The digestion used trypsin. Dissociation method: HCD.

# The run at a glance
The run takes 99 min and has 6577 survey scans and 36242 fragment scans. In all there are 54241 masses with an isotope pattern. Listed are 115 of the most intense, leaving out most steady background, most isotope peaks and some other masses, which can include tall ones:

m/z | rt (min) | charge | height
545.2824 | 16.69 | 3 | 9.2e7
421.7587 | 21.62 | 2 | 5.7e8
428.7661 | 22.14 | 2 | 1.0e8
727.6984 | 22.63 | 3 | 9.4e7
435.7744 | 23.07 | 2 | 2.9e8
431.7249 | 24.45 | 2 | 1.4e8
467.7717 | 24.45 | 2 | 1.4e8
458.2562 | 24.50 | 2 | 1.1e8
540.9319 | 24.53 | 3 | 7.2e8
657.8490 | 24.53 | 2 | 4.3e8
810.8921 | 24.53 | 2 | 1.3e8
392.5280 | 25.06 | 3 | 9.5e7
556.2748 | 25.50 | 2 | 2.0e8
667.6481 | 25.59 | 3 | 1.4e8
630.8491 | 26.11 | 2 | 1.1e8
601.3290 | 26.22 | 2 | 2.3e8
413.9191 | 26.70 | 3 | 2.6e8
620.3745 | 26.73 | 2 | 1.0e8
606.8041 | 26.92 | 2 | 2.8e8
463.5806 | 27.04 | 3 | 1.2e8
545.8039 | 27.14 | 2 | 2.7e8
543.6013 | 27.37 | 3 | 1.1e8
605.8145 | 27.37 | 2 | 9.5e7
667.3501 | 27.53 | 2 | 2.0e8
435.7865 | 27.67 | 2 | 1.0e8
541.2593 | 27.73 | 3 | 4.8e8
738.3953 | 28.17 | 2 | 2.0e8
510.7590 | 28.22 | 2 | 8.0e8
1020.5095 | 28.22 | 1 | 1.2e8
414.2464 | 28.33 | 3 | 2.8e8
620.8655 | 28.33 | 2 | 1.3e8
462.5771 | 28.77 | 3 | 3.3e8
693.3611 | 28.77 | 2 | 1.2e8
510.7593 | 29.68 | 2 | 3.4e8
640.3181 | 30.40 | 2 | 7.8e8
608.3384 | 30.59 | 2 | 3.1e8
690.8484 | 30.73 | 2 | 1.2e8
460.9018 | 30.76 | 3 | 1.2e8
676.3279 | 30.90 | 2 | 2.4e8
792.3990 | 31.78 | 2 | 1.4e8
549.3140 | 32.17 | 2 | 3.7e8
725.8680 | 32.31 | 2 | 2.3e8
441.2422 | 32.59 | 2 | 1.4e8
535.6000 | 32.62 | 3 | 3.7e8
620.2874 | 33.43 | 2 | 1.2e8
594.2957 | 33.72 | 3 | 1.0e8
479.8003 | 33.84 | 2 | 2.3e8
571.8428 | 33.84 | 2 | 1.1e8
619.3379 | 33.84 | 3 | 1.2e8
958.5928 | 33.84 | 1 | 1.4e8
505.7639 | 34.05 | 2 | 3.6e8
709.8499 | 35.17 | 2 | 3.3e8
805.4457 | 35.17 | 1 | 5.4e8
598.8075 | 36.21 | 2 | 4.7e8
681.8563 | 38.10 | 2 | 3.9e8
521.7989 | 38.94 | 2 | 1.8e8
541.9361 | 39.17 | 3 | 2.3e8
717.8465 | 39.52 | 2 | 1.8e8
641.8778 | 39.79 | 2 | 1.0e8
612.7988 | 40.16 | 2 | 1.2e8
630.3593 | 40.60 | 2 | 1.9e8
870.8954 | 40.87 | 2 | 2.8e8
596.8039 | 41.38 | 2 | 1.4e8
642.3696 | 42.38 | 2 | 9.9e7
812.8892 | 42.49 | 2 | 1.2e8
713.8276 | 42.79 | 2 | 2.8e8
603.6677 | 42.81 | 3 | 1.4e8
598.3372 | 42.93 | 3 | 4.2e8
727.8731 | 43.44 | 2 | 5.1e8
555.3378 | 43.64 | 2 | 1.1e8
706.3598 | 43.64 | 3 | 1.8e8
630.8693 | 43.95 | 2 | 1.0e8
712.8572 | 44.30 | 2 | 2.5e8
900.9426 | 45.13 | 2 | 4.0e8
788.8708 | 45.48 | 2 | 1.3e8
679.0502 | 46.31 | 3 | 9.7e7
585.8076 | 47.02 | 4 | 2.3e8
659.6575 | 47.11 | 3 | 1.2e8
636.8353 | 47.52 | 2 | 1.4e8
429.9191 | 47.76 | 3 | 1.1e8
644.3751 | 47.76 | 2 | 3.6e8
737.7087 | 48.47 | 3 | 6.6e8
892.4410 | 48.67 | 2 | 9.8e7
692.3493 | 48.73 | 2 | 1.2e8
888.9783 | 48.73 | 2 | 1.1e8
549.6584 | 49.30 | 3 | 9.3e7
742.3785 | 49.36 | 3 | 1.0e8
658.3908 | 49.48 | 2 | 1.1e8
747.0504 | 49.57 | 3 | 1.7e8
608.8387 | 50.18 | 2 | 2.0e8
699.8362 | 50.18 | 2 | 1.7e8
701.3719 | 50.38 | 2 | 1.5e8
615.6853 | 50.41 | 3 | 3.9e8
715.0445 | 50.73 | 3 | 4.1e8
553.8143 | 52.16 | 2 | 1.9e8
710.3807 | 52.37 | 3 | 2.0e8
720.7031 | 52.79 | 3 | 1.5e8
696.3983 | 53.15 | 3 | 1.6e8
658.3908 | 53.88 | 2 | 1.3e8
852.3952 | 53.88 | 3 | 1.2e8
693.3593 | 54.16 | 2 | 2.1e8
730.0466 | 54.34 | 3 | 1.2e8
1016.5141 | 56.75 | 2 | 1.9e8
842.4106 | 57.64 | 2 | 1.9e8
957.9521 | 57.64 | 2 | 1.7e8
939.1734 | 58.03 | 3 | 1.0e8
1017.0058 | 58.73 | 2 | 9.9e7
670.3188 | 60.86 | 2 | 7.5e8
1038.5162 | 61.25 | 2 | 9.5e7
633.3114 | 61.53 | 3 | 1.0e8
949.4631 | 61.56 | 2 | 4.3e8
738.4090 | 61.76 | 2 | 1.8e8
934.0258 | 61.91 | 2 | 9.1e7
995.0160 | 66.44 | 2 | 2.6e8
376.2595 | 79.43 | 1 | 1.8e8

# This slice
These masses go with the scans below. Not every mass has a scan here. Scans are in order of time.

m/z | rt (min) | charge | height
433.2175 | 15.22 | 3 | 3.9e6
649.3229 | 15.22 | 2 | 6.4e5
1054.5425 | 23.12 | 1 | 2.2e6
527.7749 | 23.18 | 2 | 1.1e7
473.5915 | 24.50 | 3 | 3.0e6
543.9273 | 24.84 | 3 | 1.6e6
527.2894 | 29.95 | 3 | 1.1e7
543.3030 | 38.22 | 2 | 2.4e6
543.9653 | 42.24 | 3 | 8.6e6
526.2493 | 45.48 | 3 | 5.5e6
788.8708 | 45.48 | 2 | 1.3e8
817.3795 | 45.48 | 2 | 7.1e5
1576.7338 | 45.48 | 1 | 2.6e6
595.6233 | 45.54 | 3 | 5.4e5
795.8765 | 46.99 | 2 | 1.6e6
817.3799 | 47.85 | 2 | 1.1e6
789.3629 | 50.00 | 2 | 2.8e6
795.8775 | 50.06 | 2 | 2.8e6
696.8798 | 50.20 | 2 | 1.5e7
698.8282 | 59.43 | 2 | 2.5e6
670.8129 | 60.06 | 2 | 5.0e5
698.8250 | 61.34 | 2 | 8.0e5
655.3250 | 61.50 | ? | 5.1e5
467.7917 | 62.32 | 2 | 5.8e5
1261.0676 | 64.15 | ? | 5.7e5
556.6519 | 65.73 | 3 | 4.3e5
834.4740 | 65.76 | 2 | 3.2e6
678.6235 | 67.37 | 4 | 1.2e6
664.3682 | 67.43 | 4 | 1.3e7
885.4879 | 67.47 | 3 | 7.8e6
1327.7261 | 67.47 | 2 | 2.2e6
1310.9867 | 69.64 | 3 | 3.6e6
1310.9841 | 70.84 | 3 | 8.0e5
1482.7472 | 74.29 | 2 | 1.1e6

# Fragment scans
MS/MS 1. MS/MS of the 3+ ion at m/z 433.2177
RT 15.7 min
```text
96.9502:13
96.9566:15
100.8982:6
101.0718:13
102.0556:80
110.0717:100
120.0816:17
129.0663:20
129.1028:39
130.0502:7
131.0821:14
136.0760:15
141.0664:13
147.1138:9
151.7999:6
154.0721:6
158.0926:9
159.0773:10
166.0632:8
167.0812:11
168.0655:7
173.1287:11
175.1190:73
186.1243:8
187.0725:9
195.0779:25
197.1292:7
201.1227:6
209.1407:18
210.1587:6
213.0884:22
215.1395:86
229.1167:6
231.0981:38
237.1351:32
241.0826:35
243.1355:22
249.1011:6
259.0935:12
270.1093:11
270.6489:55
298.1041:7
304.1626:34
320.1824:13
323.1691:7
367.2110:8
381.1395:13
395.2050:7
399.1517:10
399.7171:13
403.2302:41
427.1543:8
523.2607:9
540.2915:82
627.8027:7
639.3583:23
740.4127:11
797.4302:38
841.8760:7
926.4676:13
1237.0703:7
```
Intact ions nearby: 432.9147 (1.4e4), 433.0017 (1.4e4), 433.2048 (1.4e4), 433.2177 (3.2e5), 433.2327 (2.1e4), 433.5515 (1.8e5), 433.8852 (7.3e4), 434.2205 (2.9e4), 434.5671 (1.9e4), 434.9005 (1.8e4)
Labelled peaks:
Imm-E: 102.0556
Imm-H: 110.0717
int(GT-CO): 131.0821
int(GT-H2O): 141.0664
y1-NH3: 158.0926
int(GT): 159.0773
int(TV-CO): 173.1287
y1: 175.1190
int(EG): 187.0725
int(TV): 201.1227
int(VH-CO): 209.1407
a2: 215.1395
int(VE): 229.1167
int(EE-CO): 231.0981
int(VH): 237.1351
int(EE-H2O): 241.0826
b2: 243.1355
int(EE): 259.0935
y4²⁺: 270.6489
y2: 304.1626
y5²⁺: 320.1824
int(GTVH): 395.2050
y3: 403.2302
y4-NH3: 523.2607
y4: 540.2915
y5: 639.3583
y6: 740.4127
y7: 797.4302
y8: 926.4676
Rank 1: LEEEGTVHVER - 0.99

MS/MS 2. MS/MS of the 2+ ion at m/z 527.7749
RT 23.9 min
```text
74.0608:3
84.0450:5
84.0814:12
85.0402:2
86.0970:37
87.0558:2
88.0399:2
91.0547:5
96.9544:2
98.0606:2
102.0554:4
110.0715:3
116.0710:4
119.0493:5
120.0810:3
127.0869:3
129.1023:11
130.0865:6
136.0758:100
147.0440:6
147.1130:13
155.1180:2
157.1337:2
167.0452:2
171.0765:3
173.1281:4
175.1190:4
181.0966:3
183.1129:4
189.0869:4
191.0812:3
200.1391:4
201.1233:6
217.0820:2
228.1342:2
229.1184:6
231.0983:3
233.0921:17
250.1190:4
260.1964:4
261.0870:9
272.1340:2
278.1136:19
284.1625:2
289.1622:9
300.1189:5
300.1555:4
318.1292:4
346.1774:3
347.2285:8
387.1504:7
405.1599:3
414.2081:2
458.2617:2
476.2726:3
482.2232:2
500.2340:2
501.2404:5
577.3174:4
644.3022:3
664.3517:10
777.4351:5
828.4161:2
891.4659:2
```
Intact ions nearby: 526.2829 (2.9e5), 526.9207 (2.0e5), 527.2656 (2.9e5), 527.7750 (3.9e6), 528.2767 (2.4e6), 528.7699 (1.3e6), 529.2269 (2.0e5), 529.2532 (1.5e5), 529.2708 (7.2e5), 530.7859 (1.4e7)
Labelled peaks:
Imm-T: 74.0608
Imm-E-H2O: 84.0450
Imm-K-NH3: 84.0814
Imm-L/I: 86.0970
Imm-N: 87.0558
Imm-E: 102.0554
y1-H2O: 129.1023
y1-NH3: 130.0865
Imm-Y: 136.0758
y1: 147.1130
int(ST-H2O): 171.0765
int(IS-CO): 173.1281
int(IS-H2O): 183.1129
int(ST): 189.0869
int(NI-CO): 200.1391
int(IS): 201.1233
int(ES): 217.0820
int(NI): 228.1342
int(TE): 231.0983
a2: 250.1190
y2: 260.1964
b2-NH3: 261.0870
b2: 278.1136
y5²⁺: 289.1622
int(STE-H2O): 300.1189
int(STE): 318.1292
y3: 347.2285
int(STES): 405.1599
y4-H2O: 458.2617
y4: 476.2726
y5: 577.3174
y6: 664.3517
y7: 777.4351
Rank 1: YNISTESIK - 0.99

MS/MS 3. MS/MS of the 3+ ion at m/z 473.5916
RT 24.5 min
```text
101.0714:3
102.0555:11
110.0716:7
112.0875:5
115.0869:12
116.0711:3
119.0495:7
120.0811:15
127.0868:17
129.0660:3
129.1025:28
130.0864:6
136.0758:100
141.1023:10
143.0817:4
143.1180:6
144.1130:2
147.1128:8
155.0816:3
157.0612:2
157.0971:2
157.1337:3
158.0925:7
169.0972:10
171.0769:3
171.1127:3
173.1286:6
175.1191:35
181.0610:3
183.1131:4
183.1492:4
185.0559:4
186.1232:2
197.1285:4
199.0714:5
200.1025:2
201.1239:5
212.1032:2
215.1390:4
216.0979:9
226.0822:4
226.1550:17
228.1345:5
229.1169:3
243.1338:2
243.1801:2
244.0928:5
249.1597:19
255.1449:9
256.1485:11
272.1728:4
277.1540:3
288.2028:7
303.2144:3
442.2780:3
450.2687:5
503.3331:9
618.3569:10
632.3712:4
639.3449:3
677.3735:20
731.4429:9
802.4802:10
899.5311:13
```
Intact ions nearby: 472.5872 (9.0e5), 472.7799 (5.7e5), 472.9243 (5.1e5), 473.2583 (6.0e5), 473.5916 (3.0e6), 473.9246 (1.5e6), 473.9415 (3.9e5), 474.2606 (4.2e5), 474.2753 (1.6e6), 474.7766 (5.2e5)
Labelled peaks:
Imm-E: 102.0555
Imm-R-NH3: 112.0875
Imm-Y: 136.0758
int(PA-CO): 141.1023
y1-NH3: 158.0925
int(PA): 169.0972
int(TV-CO): 173.1286
y1: 175.1191
int(TV-H2O): 183.1131
int(TV): 201.1239
int(NE-CO): 216.0979
int(NE-H2O): 226.0822
int(LN): 228.1345
int(LD): 229.1169
int(NE): 244.0928
a2: 249.1597
b2: 277.1540
y2: 303.2144
y8²⁺: 450.2687
y4: 503.3331
y5: 618.3569
y6: 731.4429
y7: 802.4802
y8: 899.5311
Rank 1: YLNEPALDTVKR - 0.80; YLNEPAIDTVKR - 0.15
The sequence fits with Ile and with Leu.

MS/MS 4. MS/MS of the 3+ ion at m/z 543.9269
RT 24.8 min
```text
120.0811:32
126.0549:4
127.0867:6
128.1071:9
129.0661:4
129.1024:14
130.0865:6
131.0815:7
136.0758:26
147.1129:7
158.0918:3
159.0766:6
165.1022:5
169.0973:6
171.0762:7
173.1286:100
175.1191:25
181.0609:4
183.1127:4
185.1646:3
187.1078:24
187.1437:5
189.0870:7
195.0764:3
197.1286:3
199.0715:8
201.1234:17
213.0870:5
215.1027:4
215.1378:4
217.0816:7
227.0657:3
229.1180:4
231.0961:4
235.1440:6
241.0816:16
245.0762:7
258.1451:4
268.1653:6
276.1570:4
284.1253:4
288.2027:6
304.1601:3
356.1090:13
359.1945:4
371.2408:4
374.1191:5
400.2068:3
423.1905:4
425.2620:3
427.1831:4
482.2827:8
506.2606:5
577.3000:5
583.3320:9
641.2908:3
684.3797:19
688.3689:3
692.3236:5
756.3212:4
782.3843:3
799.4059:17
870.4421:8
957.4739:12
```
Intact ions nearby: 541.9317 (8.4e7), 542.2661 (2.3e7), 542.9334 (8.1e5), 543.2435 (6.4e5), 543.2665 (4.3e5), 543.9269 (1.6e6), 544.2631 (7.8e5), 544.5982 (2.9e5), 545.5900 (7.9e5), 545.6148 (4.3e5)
Labelled peaks:
int(SA-CO): 131.0815
y1-NH3: 158.0918
int(SA): 159.0766
int(VS-H2O): 169.0973
a2: 173.1286
y1: 175.1191
b2-H2O: 183.1127
int(VS): 187.1078
int(N[Deamidated]T-CO): 189.0870
int(N[Deamidated]T-H2O): 199.0715
b2: 201.1234
int(DV): 215.1027
int(N[Deamidated]T): 217.0816
int(ED-H2O): 227.0657
int(ED): 245.0762
int(VSA): 258.1451
y2: 288.2027
int(EED-H2O): 356.1090
int(EED): 374.1191
y7²⁺: 400.2068
y3: 425.2620
y4: 482.2827
y5: 583.3320
y6: 684.3797
y7-NH3: 782.3843
y7: 799.4059
y8: 870.4421
y9: 957.4739
Rank 1: SIEEDVSAN[Deamidated]TTGHLR - 0.99

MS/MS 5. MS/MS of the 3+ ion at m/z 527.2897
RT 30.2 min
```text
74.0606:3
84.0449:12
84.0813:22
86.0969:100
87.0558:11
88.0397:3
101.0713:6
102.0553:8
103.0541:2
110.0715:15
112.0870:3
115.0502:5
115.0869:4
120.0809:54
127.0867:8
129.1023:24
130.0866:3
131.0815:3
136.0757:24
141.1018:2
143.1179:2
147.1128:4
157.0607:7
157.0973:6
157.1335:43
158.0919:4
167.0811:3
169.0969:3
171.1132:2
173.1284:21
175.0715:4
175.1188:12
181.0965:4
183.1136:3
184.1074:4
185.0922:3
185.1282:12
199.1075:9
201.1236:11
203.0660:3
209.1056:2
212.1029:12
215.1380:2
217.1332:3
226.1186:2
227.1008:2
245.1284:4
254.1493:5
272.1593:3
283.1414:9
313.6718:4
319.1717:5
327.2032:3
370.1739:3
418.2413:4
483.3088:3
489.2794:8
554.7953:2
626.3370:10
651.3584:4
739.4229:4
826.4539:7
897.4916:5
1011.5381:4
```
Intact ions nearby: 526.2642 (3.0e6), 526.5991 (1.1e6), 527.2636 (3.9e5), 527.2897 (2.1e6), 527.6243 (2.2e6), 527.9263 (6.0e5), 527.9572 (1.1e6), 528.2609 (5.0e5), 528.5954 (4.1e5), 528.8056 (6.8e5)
Labelled peaks:
Imm-L/I: 86.0969
Imm-N: 87.0558
Imm-H: 110.0715
Imm-R-NH3: 112.0870
int(VG-CO): 129.1023
int(AV-CO): 143.1179
int(VG): 157.0973
a2: 157.1335
y1-NH3: 158.0919
int(SP-H2O): 167.0811
int(AV): 171.1132
int(IS-CO): 173.1284
y1: 175.1188
int(IS-H2O): 183.1136
int(PN-CO): 184.1074
int(SP): 185.0922
b2: 185.1282
int(IS): 201.1236
int(PN): 212.1029
y2-NH3: 245.1284
b3-H2O: 254.1493
b3: 272.1593
int(PNA): 283.1414
y6²⁺: 313.6718
y3: 319.1717
int(SPNA): 370.1739
y4: 418.2413
y5: 489.2794
y11²⁺: 554.7953
y6: 626.3370
y7: 739.4229
y8: 826.4539
y9: 897.4916
y10: 1011.5381
Rank 1: AISLSPNASLHAVGSR - 0.99

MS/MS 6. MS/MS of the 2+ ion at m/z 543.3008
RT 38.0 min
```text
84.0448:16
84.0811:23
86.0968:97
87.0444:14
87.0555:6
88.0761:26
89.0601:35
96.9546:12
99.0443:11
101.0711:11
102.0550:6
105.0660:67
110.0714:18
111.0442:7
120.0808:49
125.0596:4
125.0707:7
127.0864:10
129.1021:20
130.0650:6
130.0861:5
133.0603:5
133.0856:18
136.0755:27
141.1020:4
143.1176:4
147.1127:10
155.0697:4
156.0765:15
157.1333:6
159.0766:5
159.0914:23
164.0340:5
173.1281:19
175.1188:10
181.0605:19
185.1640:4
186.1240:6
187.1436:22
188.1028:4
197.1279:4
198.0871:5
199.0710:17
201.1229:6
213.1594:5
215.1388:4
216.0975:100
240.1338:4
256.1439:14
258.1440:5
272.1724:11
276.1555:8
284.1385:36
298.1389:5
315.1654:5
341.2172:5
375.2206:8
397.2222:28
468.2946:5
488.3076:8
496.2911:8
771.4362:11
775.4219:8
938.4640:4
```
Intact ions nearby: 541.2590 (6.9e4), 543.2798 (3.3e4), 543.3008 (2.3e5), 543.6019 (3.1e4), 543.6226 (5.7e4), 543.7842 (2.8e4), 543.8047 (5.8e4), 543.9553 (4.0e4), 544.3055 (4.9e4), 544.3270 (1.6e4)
Labelled peaks:
Imm-E-H2O: 84.0448
Imm-K-NH3: 84.0811
Imm-L/I: 86.0968
Imm-Q: 101.0711
Imm-E: 102.0550
y1-H2O: 129.1021
y1-NH3: 130.0861
y1: 147.1127
Imm-W: 159.0914
a2: 188.1028
b2-H2O: 198.0871
b2-NH3: 199.0710
b2: 216.0975
y2-H2O: 258.1440
y2: 276.1555
b3-NH3: 298.1389
b3: 315.1654
y3: 375.2206
int(PWL): 397.2222
y4: 488.3076
int(VPWL): 496.2911
y6: 771.4362
Rank 1: SQVPWLVEK - 0.99

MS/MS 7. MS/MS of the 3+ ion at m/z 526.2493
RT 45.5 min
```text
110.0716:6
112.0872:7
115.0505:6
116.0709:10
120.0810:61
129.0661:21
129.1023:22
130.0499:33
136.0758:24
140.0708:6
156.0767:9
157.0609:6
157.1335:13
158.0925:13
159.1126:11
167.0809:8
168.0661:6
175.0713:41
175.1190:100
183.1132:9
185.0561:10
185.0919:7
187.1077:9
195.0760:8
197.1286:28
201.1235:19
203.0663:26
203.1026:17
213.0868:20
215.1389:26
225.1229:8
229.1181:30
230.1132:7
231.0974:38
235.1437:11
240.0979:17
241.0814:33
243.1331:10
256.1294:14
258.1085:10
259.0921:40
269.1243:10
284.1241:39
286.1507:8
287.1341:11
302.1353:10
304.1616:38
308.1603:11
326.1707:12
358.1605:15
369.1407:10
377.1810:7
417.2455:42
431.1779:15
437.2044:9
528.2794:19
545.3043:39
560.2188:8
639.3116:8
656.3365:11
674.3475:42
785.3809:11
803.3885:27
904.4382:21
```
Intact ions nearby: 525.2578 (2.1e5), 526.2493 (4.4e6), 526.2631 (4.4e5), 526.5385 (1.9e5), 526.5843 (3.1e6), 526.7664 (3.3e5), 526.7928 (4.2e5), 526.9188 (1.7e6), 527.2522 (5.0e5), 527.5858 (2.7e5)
Labelled peaks:
Imm-R-NH3: 112.0872
y1-NH3: 158.0925
int(SV-CO): 159.1126
a2: 175.0713
y1: 175.1190
b2-H2O: 185.0561
int(SV): 187.1077
int(IT-H2O): 197.1286
int(VE-CO): 201.1235
b2: 203.0663
int(TE-CO): 203.1026
int(TE-H2O): 213.0868
int(IT): 215.1389
int(EI-H2O): 225.1229
int(VE): 229.1181
int(EQ-CO): 230.1132
int(TE): 231.0974
int(EQ-H2O): 240.0979
int(EE-H2O): 241.0814
int(EI): 243.1331
int(EQ): 258.1085
int(EE): 259.0921
b3-H2O: 284.1241
y2-H2O: 286.1507
y2-NH3: 287.1341
b3: 302.1353
y2: 304.1616
int(VEE): 358.1605
y3: 417.2455
b4: 431.1779
y4-NH3: 528.2794
y4: 545.3043
b5: 560.2188
y5-H2O: 656.3365
y5: 674.3475
y6-H2O: 785.3809
y6: 803.3885
y7: 904.4382
Rank 1: DSVEEITEEQLER - 0.99

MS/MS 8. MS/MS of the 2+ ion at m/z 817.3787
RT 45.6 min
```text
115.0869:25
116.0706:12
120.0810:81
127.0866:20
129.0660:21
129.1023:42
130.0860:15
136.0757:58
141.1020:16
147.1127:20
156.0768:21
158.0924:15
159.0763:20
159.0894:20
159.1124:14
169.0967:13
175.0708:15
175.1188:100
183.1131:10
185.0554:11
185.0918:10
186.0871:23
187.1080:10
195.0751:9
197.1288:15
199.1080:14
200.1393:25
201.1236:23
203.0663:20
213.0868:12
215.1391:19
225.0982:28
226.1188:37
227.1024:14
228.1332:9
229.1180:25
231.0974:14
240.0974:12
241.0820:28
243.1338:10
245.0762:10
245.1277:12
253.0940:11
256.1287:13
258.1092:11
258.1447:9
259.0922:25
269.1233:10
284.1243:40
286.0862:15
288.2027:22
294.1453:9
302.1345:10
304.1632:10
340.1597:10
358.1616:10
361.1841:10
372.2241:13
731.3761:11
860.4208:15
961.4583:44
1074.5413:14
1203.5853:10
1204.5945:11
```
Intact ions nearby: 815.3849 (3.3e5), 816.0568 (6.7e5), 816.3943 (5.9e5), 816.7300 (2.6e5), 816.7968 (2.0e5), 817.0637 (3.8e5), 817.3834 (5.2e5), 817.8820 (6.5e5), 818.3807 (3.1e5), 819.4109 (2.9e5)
Labelled peaks:
y1-NH3: 158.0924
a2: 175.0708
y1: 175.1188
b2-H2O: 185.0554
b2: 203.0663
b3-H2O: 284.1243
b3: 302.1345
int(VEE): 358.1616
y2: 361.1841
y7: 961.4583
y8: 1074.5413
y9: 1203.5853
y9+i: 1204.5945
Rank 1: DSVEEITEEQLE[Carbamidomethyl]R - 0.40; DSVEEITEE[Carbamidomethyl]QLER - 0.30
The site of the modification is ambiguous.

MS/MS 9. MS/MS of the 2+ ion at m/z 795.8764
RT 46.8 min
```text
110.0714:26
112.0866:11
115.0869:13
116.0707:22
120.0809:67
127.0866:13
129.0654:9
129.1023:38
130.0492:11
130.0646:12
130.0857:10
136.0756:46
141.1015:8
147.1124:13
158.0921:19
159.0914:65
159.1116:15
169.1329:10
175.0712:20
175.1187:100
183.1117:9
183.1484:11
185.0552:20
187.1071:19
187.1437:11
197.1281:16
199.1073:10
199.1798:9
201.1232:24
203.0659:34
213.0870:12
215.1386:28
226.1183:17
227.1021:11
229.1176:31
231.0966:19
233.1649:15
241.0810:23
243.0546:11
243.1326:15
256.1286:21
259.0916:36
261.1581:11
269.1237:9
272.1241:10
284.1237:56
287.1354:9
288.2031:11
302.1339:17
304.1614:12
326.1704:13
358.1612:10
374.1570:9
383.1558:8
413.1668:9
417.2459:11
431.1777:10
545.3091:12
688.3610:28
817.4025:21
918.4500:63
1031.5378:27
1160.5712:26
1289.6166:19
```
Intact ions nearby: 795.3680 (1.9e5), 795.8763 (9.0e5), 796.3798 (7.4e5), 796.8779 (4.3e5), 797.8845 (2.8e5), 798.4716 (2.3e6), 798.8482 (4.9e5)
Compared with scan 7, the neutral mass is about 14.01 Da heavier. Shared peaks include that scan's b2, b3, b4, y1, y2, y3 and y4. Moved by the same mass: scan 7's y5 to 688.3610, y6 to 817.4025, y7 to 918.4500.
Labelled peaks:
Imm-R-NH3: 112.0866
y1-NH3: 158.0921
a2: 175.0712
y1: 175.1187
b2-H2O: 185.0552
b2: 203.0659
b3-H2O: 284.1237
y2-NH3: 287.1354
b3: 302.1339
y2: 304.1614
int(VEE): 358.1612
int(TEE[Methyl]): 374.1570
b4-H2O: 413.1668
y3: 417.2459
b4: 431.1777
y4: 545.3091
y5: 688.3610
y6: 817.4025
y7: 918.4500
y8: 1031.5378
y9: 1160.5712
y10: 1289.6166
Rank 1: DSVEEITEE[Methyl]QLER - 0.90

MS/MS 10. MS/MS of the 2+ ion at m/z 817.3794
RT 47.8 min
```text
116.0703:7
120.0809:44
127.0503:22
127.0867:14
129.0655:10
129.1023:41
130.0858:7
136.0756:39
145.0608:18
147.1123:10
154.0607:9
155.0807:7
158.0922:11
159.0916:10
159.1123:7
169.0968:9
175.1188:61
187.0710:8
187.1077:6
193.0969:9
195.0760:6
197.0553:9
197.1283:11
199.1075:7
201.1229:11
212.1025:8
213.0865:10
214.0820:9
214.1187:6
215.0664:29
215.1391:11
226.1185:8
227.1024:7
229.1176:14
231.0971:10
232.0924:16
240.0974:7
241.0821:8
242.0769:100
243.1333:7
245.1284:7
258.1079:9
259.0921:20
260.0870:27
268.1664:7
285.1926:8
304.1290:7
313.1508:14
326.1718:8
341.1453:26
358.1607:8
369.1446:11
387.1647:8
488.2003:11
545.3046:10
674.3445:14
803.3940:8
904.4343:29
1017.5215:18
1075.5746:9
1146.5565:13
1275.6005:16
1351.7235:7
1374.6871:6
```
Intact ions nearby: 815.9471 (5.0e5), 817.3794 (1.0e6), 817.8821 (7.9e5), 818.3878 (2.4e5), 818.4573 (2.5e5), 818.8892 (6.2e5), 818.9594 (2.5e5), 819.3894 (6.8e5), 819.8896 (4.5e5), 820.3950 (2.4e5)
Compared with scan 7, the neutral mass is about 57.02 Da heavier. Shared peaks include that scan's y1, y4, y5, y6 and y7. Shifted by that mass: that scan's b2 to 260.0870, b4 to 488.2003.
Labelled peaks:
a1: 145.0608
y1-NH3: 158.0922
int(SV-CO): 159.1123
int(SV-H2O): 169.0968
y1: 175.1188
int(SV): 187.1077
int(IT-H2O): 197.1283
int(VE-CO): 201.1229
int(TE-H2O): 213.0865
int(IT): 215.1391
int(VE): 229.1176
int(TE): 231.0971
a2: 232.0924
int(EQ-H2O): 240.0974
int(EE-H2O): 241.0821
b2-H2O: 242.0769
int(EI): 243.1333
int(EQ): 258.1079
int(EE): 259.0921
b2: 260.0870
b3-H2O: 341.1453
int(VEE): 358.1607
b4: 488.2003
y4: 545.3046
y5: 674.3445
y6: 803.3940
y7: 904.4343
y8: 1017.5215
y9: 1146.5565
y10: 1275.6005
y11: 1374.6871
Rank 1: [Carbamidomethyl]-DSVEEITEEQLER - 0.55; D[Carbamidomethyl]SVEEITEEQLER - 0.20
The site of the modification is ambiguous.

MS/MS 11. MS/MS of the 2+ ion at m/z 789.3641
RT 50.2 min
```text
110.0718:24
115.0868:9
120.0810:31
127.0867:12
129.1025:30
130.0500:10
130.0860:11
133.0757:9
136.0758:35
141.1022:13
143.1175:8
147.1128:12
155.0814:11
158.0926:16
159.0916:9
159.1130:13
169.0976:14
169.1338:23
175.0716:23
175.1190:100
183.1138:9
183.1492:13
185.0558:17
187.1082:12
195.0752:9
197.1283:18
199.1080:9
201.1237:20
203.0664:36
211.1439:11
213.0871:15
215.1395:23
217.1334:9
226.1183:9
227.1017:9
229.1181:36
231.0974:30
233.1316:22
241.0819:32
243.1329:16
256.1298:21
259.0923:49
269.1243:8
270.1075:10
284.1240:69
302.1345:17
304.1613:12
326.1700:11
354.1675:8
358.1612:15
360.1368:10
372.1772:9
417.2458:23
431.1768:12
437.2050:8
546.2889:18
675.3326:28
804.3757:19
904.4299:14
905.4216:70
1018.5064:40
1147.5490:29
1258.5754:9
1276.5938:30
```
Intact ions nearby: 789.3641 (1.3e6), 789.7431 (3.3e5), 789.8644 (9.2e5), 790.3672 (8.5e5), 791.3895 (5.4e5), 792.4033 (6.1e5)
Compared with scan 7, this peptide measures about 0.99 Da heavier. The peaks in common include that scan's b2, b3, b4, y1, y2 and y3. Moved by the same mass: scan 7's y4 to 546.2889, y5 to 675.3326, y6 to 804.3757, y7 to 905.4216.
Labelled peaks:
y1-NH3: 158.0926
int(SV-CO): 159.1130
int(SV-H2O): 169.0976
a2: 175.0716
y1: 175.1190
b2-H2O: 185.0558
int(SV): 187.1082
int(IT-H2O): 197.1283
int(VE-CO): 201.1237
b2: 203.0664
int(TE-H2O): 213.0871
int(IT): 215.1395
int(VE): 229.1181
int(TE): 231.0974
int(EE-H2O): 241.0819
int(EI): 243.1329
int(EE): 259.0923
b3-H2O: 284.1240
b3: 302.1345
y2: 304.1613
int(EEI-H2O): 354.1675
int(VEE): 358.1612
int(EEI): 372.1772
y3: 417.2458
b4: 431.1768
y4: 546.2889
y5: 675.3326
y6: 804.3757
y7: 905.4216
y8: 1018.5064
y9: 1147.5490
y10-H2O: 1258.5754
y10: 1276.5938
Rank 1: DSVEEITEEQ[Deamidated]LER - 0.99

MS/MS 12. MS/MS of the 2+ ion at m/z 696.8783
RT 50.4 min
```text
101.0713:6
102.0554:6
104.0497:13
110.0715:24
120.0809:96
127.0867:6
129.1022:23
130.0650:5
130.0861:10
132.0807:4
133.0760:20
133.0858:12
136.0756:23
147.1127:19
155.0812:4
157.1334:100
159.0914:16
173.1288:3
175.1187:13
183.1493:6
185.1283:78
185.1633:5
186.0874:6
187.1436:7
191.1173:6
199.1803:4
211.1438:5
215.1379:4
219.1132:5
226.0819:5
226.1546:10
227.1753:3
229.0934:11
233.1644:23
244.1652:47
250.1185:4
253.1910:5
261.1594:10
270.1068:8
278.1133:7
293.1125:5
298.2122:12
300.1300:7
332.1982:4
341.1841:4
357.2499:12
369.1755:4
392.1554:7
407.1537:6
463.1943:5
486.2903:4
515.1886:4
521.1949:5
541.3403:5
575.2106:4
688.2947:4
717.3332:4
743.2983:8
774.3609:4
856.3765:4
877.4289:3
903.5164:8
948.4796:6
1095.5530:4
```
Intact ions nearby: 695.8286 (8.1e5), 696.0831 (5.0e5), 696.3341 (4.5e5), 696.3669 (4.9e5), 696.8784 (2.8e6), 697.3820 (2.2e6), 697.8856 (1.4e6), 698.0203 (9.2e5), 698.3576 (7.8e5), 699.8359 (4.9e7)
Labelled peaks:
Imm-E: 102.0554
Imm-F: 120.0809
y1-H2O: 129.1022
y1-NH3: 130.0861
Imm-Y: 136.0756
y1: 147.1127
a2: 157.1334
int(LP-CO): 183.1493
b2: 185.1283
int(AN): 186.0874
int(FA-CO): 191.1173
int(IL-CO): 199.1803
int(LP): 211.1438
int(FA): 219.1132
y2-H2O: 226.1546
int(IL): 227.1753
int(NN): 229.0934
int(LF-CO): 233.1644
y2: 244.1652
int(NY-CO): 250.1185
int(LF): 261.1594
int(NY): 278.1133
int(YE): 293.1125
b3: 298.2122
int(ANN): 300.1300
int(LFA): 332.1982
y3: 357.2499
int(NNY): 392.1554
int(NYE): 407.1537
int(ANNY): 463.1943
y4: 486.2903
int(NNYE): 521.1949
y7: 877.4289
y8: 948.4796
y9: 1095.5530
Rank 1: AILFANNYELPK - 0.99

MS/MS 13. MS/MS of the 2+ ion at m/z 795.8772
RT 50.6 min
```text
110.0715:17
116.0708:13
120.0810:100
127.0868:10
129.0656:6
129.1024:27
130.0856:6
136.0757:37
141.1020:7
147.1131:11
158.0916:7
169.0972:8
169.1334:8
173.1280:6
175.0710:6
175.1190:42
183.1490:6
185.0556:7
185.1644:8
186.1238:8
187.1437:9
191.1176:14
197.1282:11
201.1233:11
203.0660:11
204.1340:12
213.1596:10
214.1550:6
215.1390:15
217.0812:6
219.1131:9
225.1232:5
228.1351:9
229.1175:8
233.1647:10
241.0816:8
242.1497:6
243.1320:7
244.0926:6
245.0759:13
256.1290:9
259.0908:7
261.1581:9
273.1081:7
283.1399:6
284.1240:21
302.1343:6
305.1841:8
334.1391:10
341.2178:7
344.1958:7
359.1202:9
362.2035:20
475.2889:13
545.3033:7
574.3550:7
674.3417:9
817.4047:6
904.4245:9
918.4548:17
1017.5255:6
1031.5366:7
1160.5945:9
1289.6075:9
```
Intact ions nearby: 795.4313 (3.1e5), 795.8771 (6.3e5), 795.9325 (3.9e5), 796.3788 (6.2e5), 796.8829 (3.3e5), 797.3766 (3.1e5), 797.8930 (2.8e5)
The same precursor as scan 9, but 4 min later. A modification may sit on another residue here, which would move the fragments between the two sites. Recurring here: scan 9's b2, b3, y1, y4, y6, y7 and y8.
Labelled peaks:
y1-NH3: 158.0916
a2: 175.0710
y1: 175.1190
b2-H2O: 185.0556
b2: 203.0660
b3-H2O: 284.1240
b3: 302.1343
y4: 545.3033
y5: 674.3417
y6: 817.4047
y7: 918.4548
y8: 1031.5366
Rank 1: DSVEEITE[Methyl]EQLER - 0.80; DSVEEITEE[Methyl]QLER - 0.05
The site of the modification is ambiguous.

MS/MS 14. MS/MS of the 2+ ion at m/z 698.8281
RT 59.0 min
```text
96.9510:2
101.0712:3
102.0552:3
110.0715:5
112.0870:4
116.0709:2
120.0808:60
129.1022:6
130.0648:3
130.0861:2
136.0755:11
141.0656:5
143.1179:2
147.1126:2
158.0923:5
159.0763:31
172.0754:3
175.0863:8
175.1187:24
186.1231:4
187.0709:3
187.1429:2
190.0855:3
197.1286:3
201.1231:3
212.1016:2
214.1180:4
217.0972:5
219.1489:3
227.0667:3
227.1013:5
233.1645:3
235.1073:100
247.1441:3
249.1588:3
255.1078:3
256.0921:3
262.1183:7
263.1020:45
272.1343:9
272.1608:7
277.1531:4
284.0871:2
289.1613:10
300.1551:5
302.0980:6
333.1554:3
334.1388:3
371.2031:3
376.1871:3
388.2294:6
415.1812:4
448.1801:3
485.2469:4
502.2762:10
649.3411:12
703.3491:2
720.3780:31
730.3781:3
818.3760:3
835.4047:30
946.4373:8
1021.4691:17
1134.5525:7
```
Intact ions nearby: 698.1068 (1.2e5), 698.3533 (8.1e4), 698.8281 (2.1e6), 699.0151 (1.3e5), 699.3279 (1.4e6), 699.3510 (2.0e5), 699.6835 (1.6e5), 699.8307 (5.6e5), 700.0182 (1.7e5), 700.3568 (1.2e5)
Labelled peaks:
Imm-R-NH3: 112.0870
Imm-F: 120.0808
y1-NH3: 158.0923
int(DA-CO): 159.0763
y1: 175.1187
int(NV-CO): 186.1231
int(DA): 187.0709
int(NV): 214.1180
a2: 235.1073
int(FN): 262.1183
b2: 263.1020
y2-NH3: 272.1343
int(LE[Carbamidomethyl]-CO): 272.1608
int(E[Carbamidomethyl]D-H2O): 284.0871
y2: 289.1613
int(LE[Carbamidomethyl]): 300.1551
int(E[Carbamidomethyl]D): 302.0980
int(AFN): 333.1554
int(DAF): 334.1388
y3-NH3: 371.2031
b3: 376.1871
y3: 388.2294
int(LE[Carbamidomethyl]D): 415.1812
int(DAFN): 448.1801
y4-NH3: 485.2469
y4: 502.2762
y5: 649.3411
y6-NH3: 703.3491
y6: 720.3780
y7-NH3: 818.3760
y7: 835.4047
y8: 1021.4691
y9: 1134.5525
Rank 1: DFLE[Carbamidomethyl]DAFNVNR - 0.90

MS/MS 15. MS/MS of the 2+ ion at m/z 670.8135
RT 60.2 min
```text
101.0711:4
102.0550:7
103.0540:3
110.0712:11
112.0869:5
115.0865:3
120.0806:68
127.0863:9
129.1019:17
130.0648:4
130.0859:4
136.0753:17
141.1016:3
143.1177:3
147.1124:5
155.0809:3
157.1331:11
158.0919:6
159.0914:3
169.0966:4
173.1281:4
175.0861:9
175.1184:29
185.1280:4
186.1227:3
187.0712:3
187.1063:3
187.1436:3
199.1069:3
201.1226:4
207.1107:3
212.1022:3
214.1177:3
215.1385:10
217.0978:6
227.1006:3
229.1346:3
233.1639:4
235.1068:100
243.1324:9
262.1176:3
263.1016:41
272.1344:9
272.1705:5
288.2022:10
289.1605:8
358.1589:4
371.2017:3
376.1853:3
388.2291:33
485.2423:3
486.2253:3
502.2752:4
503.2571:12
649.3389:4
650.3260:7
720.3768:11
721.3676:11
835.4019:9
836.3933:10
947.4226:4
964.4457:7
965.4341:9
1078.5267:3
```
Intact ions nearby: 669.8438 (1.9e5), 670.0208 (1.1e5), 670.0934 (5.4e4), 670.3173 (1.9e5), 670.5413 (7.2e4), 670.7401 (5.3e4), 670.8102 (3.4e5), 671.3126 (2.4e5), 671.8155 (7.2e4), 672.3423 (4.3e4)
Relative to scan 14, the neutral mass is about 56.03 Da lighter. Shared peaks include scan 14's b2, b3, y1, y2 and y3. Moved by the same mass: scan 14's y8 to 965.4341, y9 to 1078.5267.
Labelled peaks:
Imm-E: 102.0550
Imm-R-NH3: 112.0869
Imm-F: 120.0806
y1-NH3: 158.0919
y1: 175.1184
int(VN-CO): 186.1227
int(DA): 187.0712
int(VN): 214.1177
int(LE-CO): 215.1385
a2: 235.1068
int(LE): 243.1324
b2: 263.1016
y2-NH3: 272.1344
y2: 289.1605
int(LED): 358.1589
y3-NH3: 371.2017
b3: 376.1853
y3: 388.2291
y4-NH3: 486.2253
y4: 503.2571
y5: 650.3260
y6: 721.3676
y7: 836.3933
y8-H2O: 947.4226
y8: 965.4341
y9: 1078.5267
Rank 1: DFLEDAFN[Deamidated]VNR - 0.90

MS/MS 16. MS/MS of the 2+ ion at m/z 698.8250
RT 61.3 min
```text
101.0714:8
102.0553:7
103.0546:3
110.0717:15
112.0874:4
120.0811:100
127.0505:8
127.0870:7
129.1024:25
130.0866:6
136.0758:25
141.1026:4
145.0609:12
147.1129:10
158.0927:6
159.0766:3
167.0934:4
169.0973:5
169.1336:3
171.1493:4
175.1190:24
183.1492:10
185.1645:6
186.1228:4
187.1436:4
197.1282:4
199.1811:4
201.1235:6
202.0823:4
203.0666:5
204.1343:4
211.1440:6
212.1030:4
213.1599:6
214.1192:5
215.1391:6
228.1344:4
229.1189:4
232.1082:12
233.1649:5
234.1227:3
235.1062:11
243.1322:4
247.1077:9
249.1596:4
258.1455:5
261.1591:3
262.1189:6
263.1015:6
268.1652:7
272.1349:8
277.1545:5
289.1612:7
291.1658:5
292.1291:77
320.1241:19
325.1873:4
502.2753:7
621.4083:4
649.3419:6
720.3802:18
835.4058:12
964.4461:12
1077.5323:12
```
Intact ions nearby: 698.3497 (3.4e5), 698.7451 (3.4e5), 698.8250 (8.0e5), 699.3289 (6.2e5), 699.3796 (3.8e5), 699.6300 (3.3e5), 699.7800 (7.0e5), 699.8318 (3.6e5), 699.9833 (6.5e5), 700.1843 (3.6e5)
Labelled peaks:
Imm-E: 102.0553
Imm-R-NH3: 112.0874
Imm-F: 120.0811
a1: 145.0609
y1-NH3: 158.0927
y1: 175.1190
int(NV-CO): 186.1228
int(NV): 214.1192
int(LE-CO): 215.1391
int(FL-CO): 233.1649
int(FN-CO): 234.1227
int(LE): 243.1322
int(FL): 261.1591
int(FN): 262.1189
y2-NH3: 272.1349
y2: 289.1612
a2: 292.1291
b2: 320.1241
y4: 502.2753
y5: 649.3419
y6: 720.3802
y7: 835.4058
y8: 964.4461
y9: 1077.5323
Rank 1: [Carbamidomethyl]-DFLEDAFNVNR - 0.40; D[Carbamidomethyl]FLEDAFNVNR - 0.30
The site of the modification is ambiguous.

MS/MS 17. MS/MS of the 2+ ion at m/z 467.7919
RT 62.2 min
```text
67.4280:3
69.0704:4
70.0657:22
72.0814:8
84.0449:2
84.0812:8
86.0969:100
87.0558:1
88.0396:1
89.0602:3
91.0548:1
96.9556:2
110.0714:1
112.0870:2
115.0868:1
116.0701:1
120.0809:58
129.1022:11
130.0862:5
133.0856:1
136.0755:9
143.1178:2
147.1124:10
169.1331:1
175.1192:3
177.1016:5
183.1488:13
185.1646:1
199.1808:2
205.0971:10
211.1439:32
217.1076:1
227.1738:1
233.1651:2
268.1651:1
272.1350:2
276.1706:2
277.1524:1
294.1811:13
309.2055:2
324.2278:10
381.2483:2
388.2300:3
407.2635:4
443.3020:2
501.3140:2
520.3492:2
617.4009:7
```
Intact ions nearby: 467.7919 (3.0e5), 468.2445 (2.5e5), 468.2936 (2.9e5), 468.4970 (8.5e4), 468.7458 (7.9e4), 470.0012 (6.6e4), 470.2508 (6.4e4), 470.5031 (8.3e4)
Labelled peaks:
Imm-P: 70.0657
Imm-K-NH3: 84.0812
Imm-L/I: 86.0969
Imm-F: 120.0809
y1-H2O: 129.1022
y1-NH3: 130.0862
y1: 147.1124
a2: 177.1016
int(IP-CO): 183.1488
int(LI-CO): 199.1808
b2: 205.0971
int(IP): 211.1439
int(LI): 227.1738
int(GIP): 268.1651
y2-H2O: 276.1706
y2-NH3: 277.1524
y2: 294.1811
y5²⁺: 309.2055
int(IPL): 324.2278
int(GIPL): 381.2483
y3: 407.2635
y4: 520.3492
y5: 617.4009
Rank 1: FGIPLIFK - 0.99

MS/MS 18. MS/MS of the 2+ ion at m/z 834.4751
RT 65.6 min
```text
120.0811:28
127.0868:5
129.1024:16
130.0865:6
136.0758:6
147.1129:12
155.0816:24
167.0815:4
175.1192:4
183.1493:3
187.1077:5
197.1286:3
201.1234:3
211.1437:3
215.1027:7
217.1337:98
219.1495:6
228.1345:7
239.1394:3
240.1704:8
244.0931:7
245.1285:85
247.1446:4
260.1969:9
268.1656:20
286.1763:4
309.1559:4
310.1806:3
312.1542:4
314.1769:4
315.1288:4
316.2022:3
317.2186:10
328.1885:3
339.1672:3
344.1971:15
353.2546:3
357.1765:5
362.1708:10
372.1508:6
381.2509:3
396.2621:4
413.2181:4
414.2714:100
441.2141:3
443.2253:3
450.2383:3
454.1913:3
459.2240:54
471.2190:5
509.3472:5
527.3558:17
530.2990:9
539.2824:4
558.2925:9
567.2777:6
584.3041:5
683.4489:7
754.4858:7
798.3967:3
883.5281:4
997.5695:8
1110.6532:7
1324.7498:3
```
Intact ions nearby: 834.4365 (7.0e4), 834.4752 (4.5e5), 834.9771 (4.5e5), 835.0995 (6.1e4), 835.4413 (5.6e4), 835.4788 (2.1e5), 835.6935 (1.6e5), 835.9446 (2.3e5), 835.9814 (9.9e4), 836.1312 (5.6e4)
Labelled peaks:
Imm-F: 120.0811
int(PG-CO): 127.0868
y1-H2O: 129.1024
y1-NH3: 130.0865
y1: 147.1129
int(PG): 155.0816
int(LP-CO): 183.1493
int(VD-CO): 187.1077
int(LP): 211.1437
int(VD): 215.1027
a2: 217.1337
int(FV-CO): 219.1495
int(LN): 228.1345
int(NE): 244.0931
b2: 245.1285
int(FV): 247.1446
y2: 260.1969
int(LPG): 268.1656
int(NEA): 315.1288
a3: 316.2022
y3: 317.2186
int(DVL): 328.1885
int(LNE-H2O): 339.1672
b3: 344.1971
int(LNE): 357.1765
int(FVD): 362.1708
int(NEAG): 372.1508
int(LPGI): 381.2509
y4-H2O: 396.2621
y4: 414.2714
b4-H2O: 441.2141
b4: 459.2240
y5: 527.3558
a5: 530.2990
b5: 558.2925
y7: 683.4489
y8: 754.4858
y9: 883.5281
y10: 997.5695
y11: 1110.6532
y13: 1324.7498
Rank 1: PFVDVLNEAGVLPGIK - 0.99

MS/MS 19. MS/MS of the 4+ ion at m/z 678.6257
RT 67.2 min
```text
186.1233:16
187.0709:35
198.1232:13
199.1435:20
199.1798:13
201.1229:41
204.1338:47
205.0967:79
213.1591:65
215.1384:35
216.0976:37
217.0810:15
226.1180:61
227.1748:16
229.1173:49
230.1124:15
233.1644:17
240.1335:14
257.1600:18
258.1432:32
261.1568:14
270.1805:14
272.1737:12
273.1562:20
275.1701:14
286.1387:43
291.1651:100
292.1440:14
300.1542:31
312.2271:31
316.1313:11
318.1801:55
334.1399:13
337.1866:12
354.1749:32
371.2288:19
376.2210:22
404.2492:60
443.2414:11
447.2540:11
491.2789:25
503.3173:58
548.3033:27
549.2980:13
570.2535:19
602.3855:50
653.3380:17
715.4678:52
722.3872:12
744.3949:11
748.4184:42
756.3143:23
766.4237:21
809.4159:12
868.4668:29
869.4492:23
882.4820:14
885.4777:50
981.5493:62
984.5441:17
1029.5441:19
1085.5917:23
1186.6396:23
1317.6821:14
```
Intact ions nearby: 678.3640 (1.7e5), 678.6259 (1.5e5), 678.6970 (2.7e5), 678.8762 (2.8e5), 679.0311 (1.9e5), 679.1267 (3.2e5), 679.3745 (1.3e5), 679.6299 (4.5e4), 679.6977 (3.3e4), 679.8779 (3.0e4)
Labelled peaks:
y2-H2O: 186.1233
y2: 204.1338
int(LSG-H2O): 240.1335
int(LSG): 258.1432
b2: 273.1562
y3: 291.1651
int(LVV): 312.2271
int(ADF): 334.1399
int(PQQ): 354.1749
y4: 404.2492
b8²⁺: 491.2789
y5: 503.3173
int(PQQTD): 570.2535
y6: 602.3855
y7: 715.4678
b7: 868.4668
b8: 981.5493
b11-NH3: 1317.6821
Rank 1: SK[Carbamidomethyl]PHTIFLPQQTDADFILVVLSGK - 0.15; SKPH[Carbamidomethyl]TIFLPQQTDADFILVVLSGK - 0.15; [Carbamidomethyl]-SKPHTIFLPQQTDADFILVVLSGK - 0.10
The site of the modification is ambiguous.

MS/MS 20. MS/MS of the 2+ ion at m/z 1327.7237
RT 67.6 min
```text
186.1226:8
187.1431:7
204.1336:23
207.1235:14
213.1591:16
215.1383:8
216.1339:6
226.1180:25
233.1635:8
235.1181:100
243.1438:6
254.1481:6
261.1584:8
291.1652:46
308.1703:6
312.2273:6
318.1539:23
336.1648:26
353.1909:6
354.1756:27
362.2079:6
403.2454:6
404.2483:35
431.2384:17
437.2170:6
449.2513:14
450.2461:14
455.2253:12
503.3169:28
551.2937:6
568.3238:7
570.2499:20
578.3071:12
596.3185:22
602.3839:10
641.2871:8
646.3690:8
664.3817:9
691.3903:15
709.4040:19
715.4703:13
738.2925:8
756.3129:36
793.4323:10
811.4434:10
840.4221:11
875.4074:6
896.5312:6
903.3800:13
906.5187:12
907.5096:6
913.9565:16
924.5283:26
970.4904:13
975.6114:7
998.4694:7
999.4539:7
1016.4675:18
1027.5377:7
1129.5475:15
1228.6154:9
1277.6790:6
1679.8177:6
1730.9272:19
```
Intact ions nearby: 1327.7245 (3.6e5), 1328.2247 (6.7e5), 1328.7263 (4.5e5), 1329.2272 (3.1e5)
Labelled peaks:
y2-H2O: 186.1226
y2: 204.1336
b2: 216.1339
y3: 291.1652
int(LVV): 312.2273
int(PHT-H2O): 318.1539
int(PHT): 336.1648
int(PQQ): 354.1756
int(TIF): 362.2079
y4: 404.2483
int(PHTI): 449.2513
b4: 450.2461
int(PQQT): 455.2253
y5: 503.3169
b5: 551.2937
int(PQQTD): 570.2499
int(PHTIF): 596.3185
y6: 602.3839
int(PQQTDA): 641.2871
b6-H2O: 646.3690
b6: 664.3817
int(PHTIFL): 709.4040
y7: 715.4703
b7-H2O: 793.4323
b7: 811.4434
b15²⁺: 840.4221
a8: 896.5312
b8-H2O: 906.5187
b8-NH3: 907.5096
b16²⁺: 913.9565
b8: 924.5283
b17²⁺: 970.4904
y9: 975.6114
b11: 1277.6790
b15: 1679.8177
y16: 1730.9272
Rank 1: SKPHTIFLPQQTDADFILVVLSGK - 0.90

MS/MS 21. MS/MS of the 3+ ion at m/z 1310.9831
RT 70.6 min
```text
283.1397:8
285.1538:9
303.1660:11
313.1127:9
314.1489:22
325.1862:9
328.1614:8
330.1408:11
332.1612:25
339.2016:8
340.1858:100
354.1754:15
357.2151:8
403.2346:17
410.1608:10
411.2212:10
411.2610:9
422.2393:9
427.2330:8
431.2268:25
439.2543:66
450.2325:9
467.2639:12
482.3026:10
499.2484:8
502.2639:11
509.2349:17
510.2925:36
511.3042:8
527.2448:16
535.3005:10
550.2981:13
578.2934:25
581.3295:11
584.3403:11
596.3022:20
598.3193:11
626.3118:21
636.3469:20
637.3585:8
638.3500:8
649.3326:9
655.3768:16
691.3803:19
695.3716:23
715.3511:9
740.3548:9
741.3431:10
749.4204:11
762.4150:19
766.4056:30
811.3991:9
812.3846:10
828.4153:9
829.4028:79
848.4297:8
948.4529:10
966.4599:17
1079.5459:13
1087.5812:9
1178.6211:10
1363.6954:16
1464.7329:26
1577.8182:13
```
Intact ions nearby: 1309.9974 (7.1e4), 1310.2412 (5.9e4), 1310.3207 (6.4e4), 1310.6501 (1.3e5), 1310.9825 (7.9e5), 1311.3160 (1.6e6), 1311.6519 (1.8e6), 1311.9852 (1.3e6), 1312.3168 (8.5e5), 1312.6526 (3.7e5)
Labelled peaks:
int(GQP): 283.1397
y3-H2O: 285.1538
y3: 303.1660
int(PSF-H2O): 314.1489
int(SNQ): 330.1408
int(PSF): 332.1612
int(QPI): 339.2016
int(PIE): 340.1858
b4: 354.1754
int(GTVV): 357.2151
int(PSFV): 431.2268
int(PIEV): 439.2543
b5-NH3: 450.2325
b5: 467.2639
int(PIEVA): 510.2925
int(PN[Deamidated]GGTV): 527.2448
b6-H2O: 578.2934
b6: 596.3022
int(PSFVFL): 691.3803
b7: 695.3716
b8: 766.4056
y9-H2O: 811.3991
y9-NH3: 812.3846
y9: 829.4028
y10-H2O: 948.4529
y10: 966.4599
y11: 1079.5459
y12: 1178.6211
y14: 1363.6954
y15: 1464.7329
y16: 1577.8182
Rank 1: AGQPIEVAPSFVFLASNQC[Carbamidomethyl]SSYITGQVLHPN[Deamidated]GGTVVNA - 0.75

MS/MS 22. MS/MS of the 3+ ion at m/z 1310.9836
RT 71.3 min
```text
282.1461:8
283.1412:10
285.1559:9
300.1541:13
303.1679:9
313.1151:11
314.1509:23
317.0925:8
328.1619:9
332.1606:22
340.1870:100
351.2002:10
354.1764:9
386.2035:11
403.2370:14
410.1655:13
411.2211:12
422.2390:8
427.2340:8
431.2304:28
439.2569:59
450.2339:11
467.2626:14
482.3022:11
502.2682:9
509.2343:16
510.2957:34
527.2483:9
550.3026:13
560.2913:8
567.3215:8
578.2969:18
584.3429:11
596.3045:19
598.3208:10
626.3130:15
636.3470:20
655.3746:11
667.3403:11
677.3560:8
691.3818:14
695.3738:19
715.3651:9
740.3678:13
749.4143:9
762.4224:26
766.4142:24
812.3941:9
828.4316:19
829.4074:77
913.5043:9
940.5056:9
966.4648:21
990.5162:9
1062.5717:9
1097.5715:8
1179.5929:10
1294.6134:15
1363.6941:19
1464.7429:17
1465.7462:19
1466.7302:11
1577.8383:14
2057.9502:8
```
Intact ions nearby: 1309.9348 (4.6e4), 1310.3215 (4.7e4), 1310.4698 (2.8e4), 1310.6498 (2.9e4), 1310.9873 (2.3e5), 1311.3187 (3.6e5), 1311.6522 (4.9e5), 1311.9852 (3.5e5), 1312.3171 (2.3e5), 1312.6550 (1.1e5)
Labelled peaks:
int(EVA-H2O): 282.1461
int(GQP): 283.1412
y3-H2O: 285.1559
int(EVA): 300.1541
y3: 303.1679
int(PSF-H2O): 314.1509
int(PSF): 332.1606
int(PIE): 340.1870
b4: 354.1764
int(LASN): 386.2035
int(PSFV): 431.2304
int(PIEV): 439.2569
b5-NH3: 450.2339
b5: 467.2626
int(PIEVA): 510.2957
int(PN[Deamidated]GGTV): 527.2483
b6-H2O: 578.2969
b6: 596.3045
b7-H2O: 677.3560
int(PSFVFL): 691.3818
b7: 695.3738
b8: 766.4142
y9-NH3: 812.3941
y9: 829.4074
y10: 966.4648
b11: 1097.5715
b12-NH3: 1179.5929
y25²⁺: 1294.6134
y14: 1363.6941
y15: 1464.7429
y15+i: 1465.7462
y16: 1577.8383
y20-NH3: 2057.9502
Rank 1: AGQPIEVAPSFVFLASNQC[Carbamidomethyl]SSYITGQVLHPN[Deamidated]GGTVVNA - 0.80

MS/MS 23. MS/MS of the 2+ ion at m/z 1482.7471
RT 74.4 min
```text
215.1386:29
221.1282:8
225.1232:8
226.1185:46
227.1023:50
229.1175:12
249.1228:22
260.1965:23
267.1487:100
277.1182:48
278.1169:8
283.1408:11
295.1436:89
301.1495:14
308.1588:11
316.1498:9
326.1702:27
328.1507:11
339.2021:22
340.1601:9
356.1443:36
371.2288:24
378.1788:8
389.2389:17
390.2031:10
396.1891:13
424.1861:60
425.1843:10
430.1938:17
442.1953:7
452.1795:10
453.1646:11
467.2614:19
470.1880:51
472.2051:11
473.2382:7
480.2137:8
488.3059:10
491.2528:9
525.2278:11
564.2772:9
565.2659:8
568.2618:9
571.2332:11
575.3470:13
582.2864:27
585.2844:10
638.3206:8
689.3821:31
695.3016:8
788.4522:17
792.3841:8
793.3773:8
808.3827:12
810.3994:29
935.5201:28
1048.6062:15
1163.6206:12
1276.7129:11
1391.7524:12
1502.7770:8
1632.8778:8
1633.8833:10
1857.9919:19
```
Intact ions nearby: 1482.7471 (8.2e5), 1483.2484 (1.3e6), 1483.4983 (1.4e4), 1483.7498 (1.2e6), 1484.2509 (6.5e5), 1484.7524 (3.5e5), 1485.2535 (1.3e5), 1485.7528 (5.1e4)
Labelled peaks:
int(IT): 215.1386
int(PQ): 226.1185
int(PE): 227.1023
int(DL): 229.1175
int(FE-CO): 249.1228
y2: 260.1965
a2: 267.1487
int(FE): 277.1182
int(VNS-H2O): 283.1408
b2: 295.1436
int(VNS): 301.1495
int(SVE): 316.1498
int(TPE): 328.1507
int(PQL): 339.2021
int(NPQ): 340.1601
int(PEE): 356.1443
y3-H2O: 371.2288
y3: 389.2389
int(FEI): 390.2031
a3: 396.1891
b3: 424.1861
int(NSVE): 430.1938
int(PQLQ): 467.2614
int(PEEN): 470.1880
int(QDLD): 472.2051
y4: 488.3059
int(FEIT): 491.2528
y5: 575.3470
int(PQLQD): 582.2864
b5: 638.3206
y6: 689.3821
int(PEENPQ): 695.3016
y7: 788.4522
y8: 935.5201
y9: 1048.6062
y10: 1163.6206
y11: 1276.7129
y12: 1391.7524
y13-NH3: 1502.7770
y14: 1632.8778
y14+i: 1633.8833
y16: 1857.9919
Rank 1: FFEITPEENPQLQDLDIFVNSVEIK - 0.99

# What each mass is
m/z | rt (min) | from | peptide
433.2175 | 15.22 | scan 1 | LEEEGTVHVER
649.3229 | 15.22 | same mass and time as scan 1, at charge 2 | LEEEGTVHVER
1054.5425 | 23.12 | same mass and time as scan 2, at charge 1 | YNISTESIK
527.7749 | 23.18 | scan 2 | YNISTESIK
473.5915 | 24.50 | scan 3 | YLNEPALDTVKR (I or L uncertain)
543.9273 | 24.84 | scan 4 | SIEEDVSAN[Deamidated]TTGHLR
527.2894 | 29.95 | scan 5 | AISLSPNASLHAVGSR
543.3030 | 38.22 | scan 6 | SQVPWLVEK
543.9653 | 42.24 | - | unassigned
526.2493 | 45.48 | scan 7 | DSVEEITEEQLER
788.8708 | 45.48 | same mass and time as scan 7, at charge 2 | DSVEEITEEQLER
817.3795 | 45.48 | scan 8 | DSVEEITEEQLE[Carbamidomethyl]R (only a guess)
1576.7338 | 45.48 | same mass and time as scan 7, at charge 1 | DSVEEITEEQLER
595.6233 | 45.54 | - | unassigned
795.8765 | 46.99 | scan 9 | DSVEEITEE[Methyl]QLER
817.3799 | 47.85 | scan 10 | [Carbamidomethyl]-DSVEEITEEQLER (uncertain)
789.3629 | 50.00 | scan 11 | DSVEEITEEQ[Deamidated]LER
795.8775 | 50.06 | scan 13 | DSVEEITE[Methyl]EQLER (site uncertain)
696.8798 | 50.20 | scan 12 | AILFANNYELPK
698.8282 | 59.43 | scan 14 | DFLE[Carbamidomethyl]DAFNVNR
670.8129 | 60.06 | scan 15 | DFLEDAFN[Deamidated]VNR
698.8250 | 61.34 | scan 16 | [Carbamidomethyl]-DFLEDAFNVNR (only a guess)
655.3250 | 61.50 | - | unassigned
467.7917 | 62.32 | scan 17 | FGIPLIFK
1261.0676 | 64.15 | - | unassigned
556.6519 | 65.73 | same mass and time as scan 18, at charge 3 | PFVDVLNEAGVLPGIK
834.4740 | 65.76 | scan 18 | PFVDVLNEAGVLPGIK
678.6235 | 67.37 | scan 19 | SK[Carbamidomethyl]PHTIFLPQQTDADFILVVLSGK (only a guess)
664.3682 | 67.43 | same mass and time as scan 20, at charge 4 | SKPHTIFLPQQTDADFILVVLSGK
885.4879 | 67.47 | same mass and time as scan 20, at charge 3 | SKPHTIFLPQQTDADFILVVLSGK
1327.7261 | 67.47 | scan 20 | SKPHTIFLPQQTDADFILVVLSGK
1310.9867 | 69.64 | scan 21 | AGQPIEVAPSFVFLASNQC[Carbamidomethyl]SSYITGQVLHPN[Deamidated]GGTVVNA (uncertain)
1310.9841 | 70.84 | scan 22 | AGQPIEVAPSFVFLASNQC[Carbamidomethyl]SSYITGQVLHPN[Deamidated]GGTVVNA (uncertain)
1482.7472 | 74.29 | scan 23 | FFEITPEENPQLQDLDIFVNSVEIK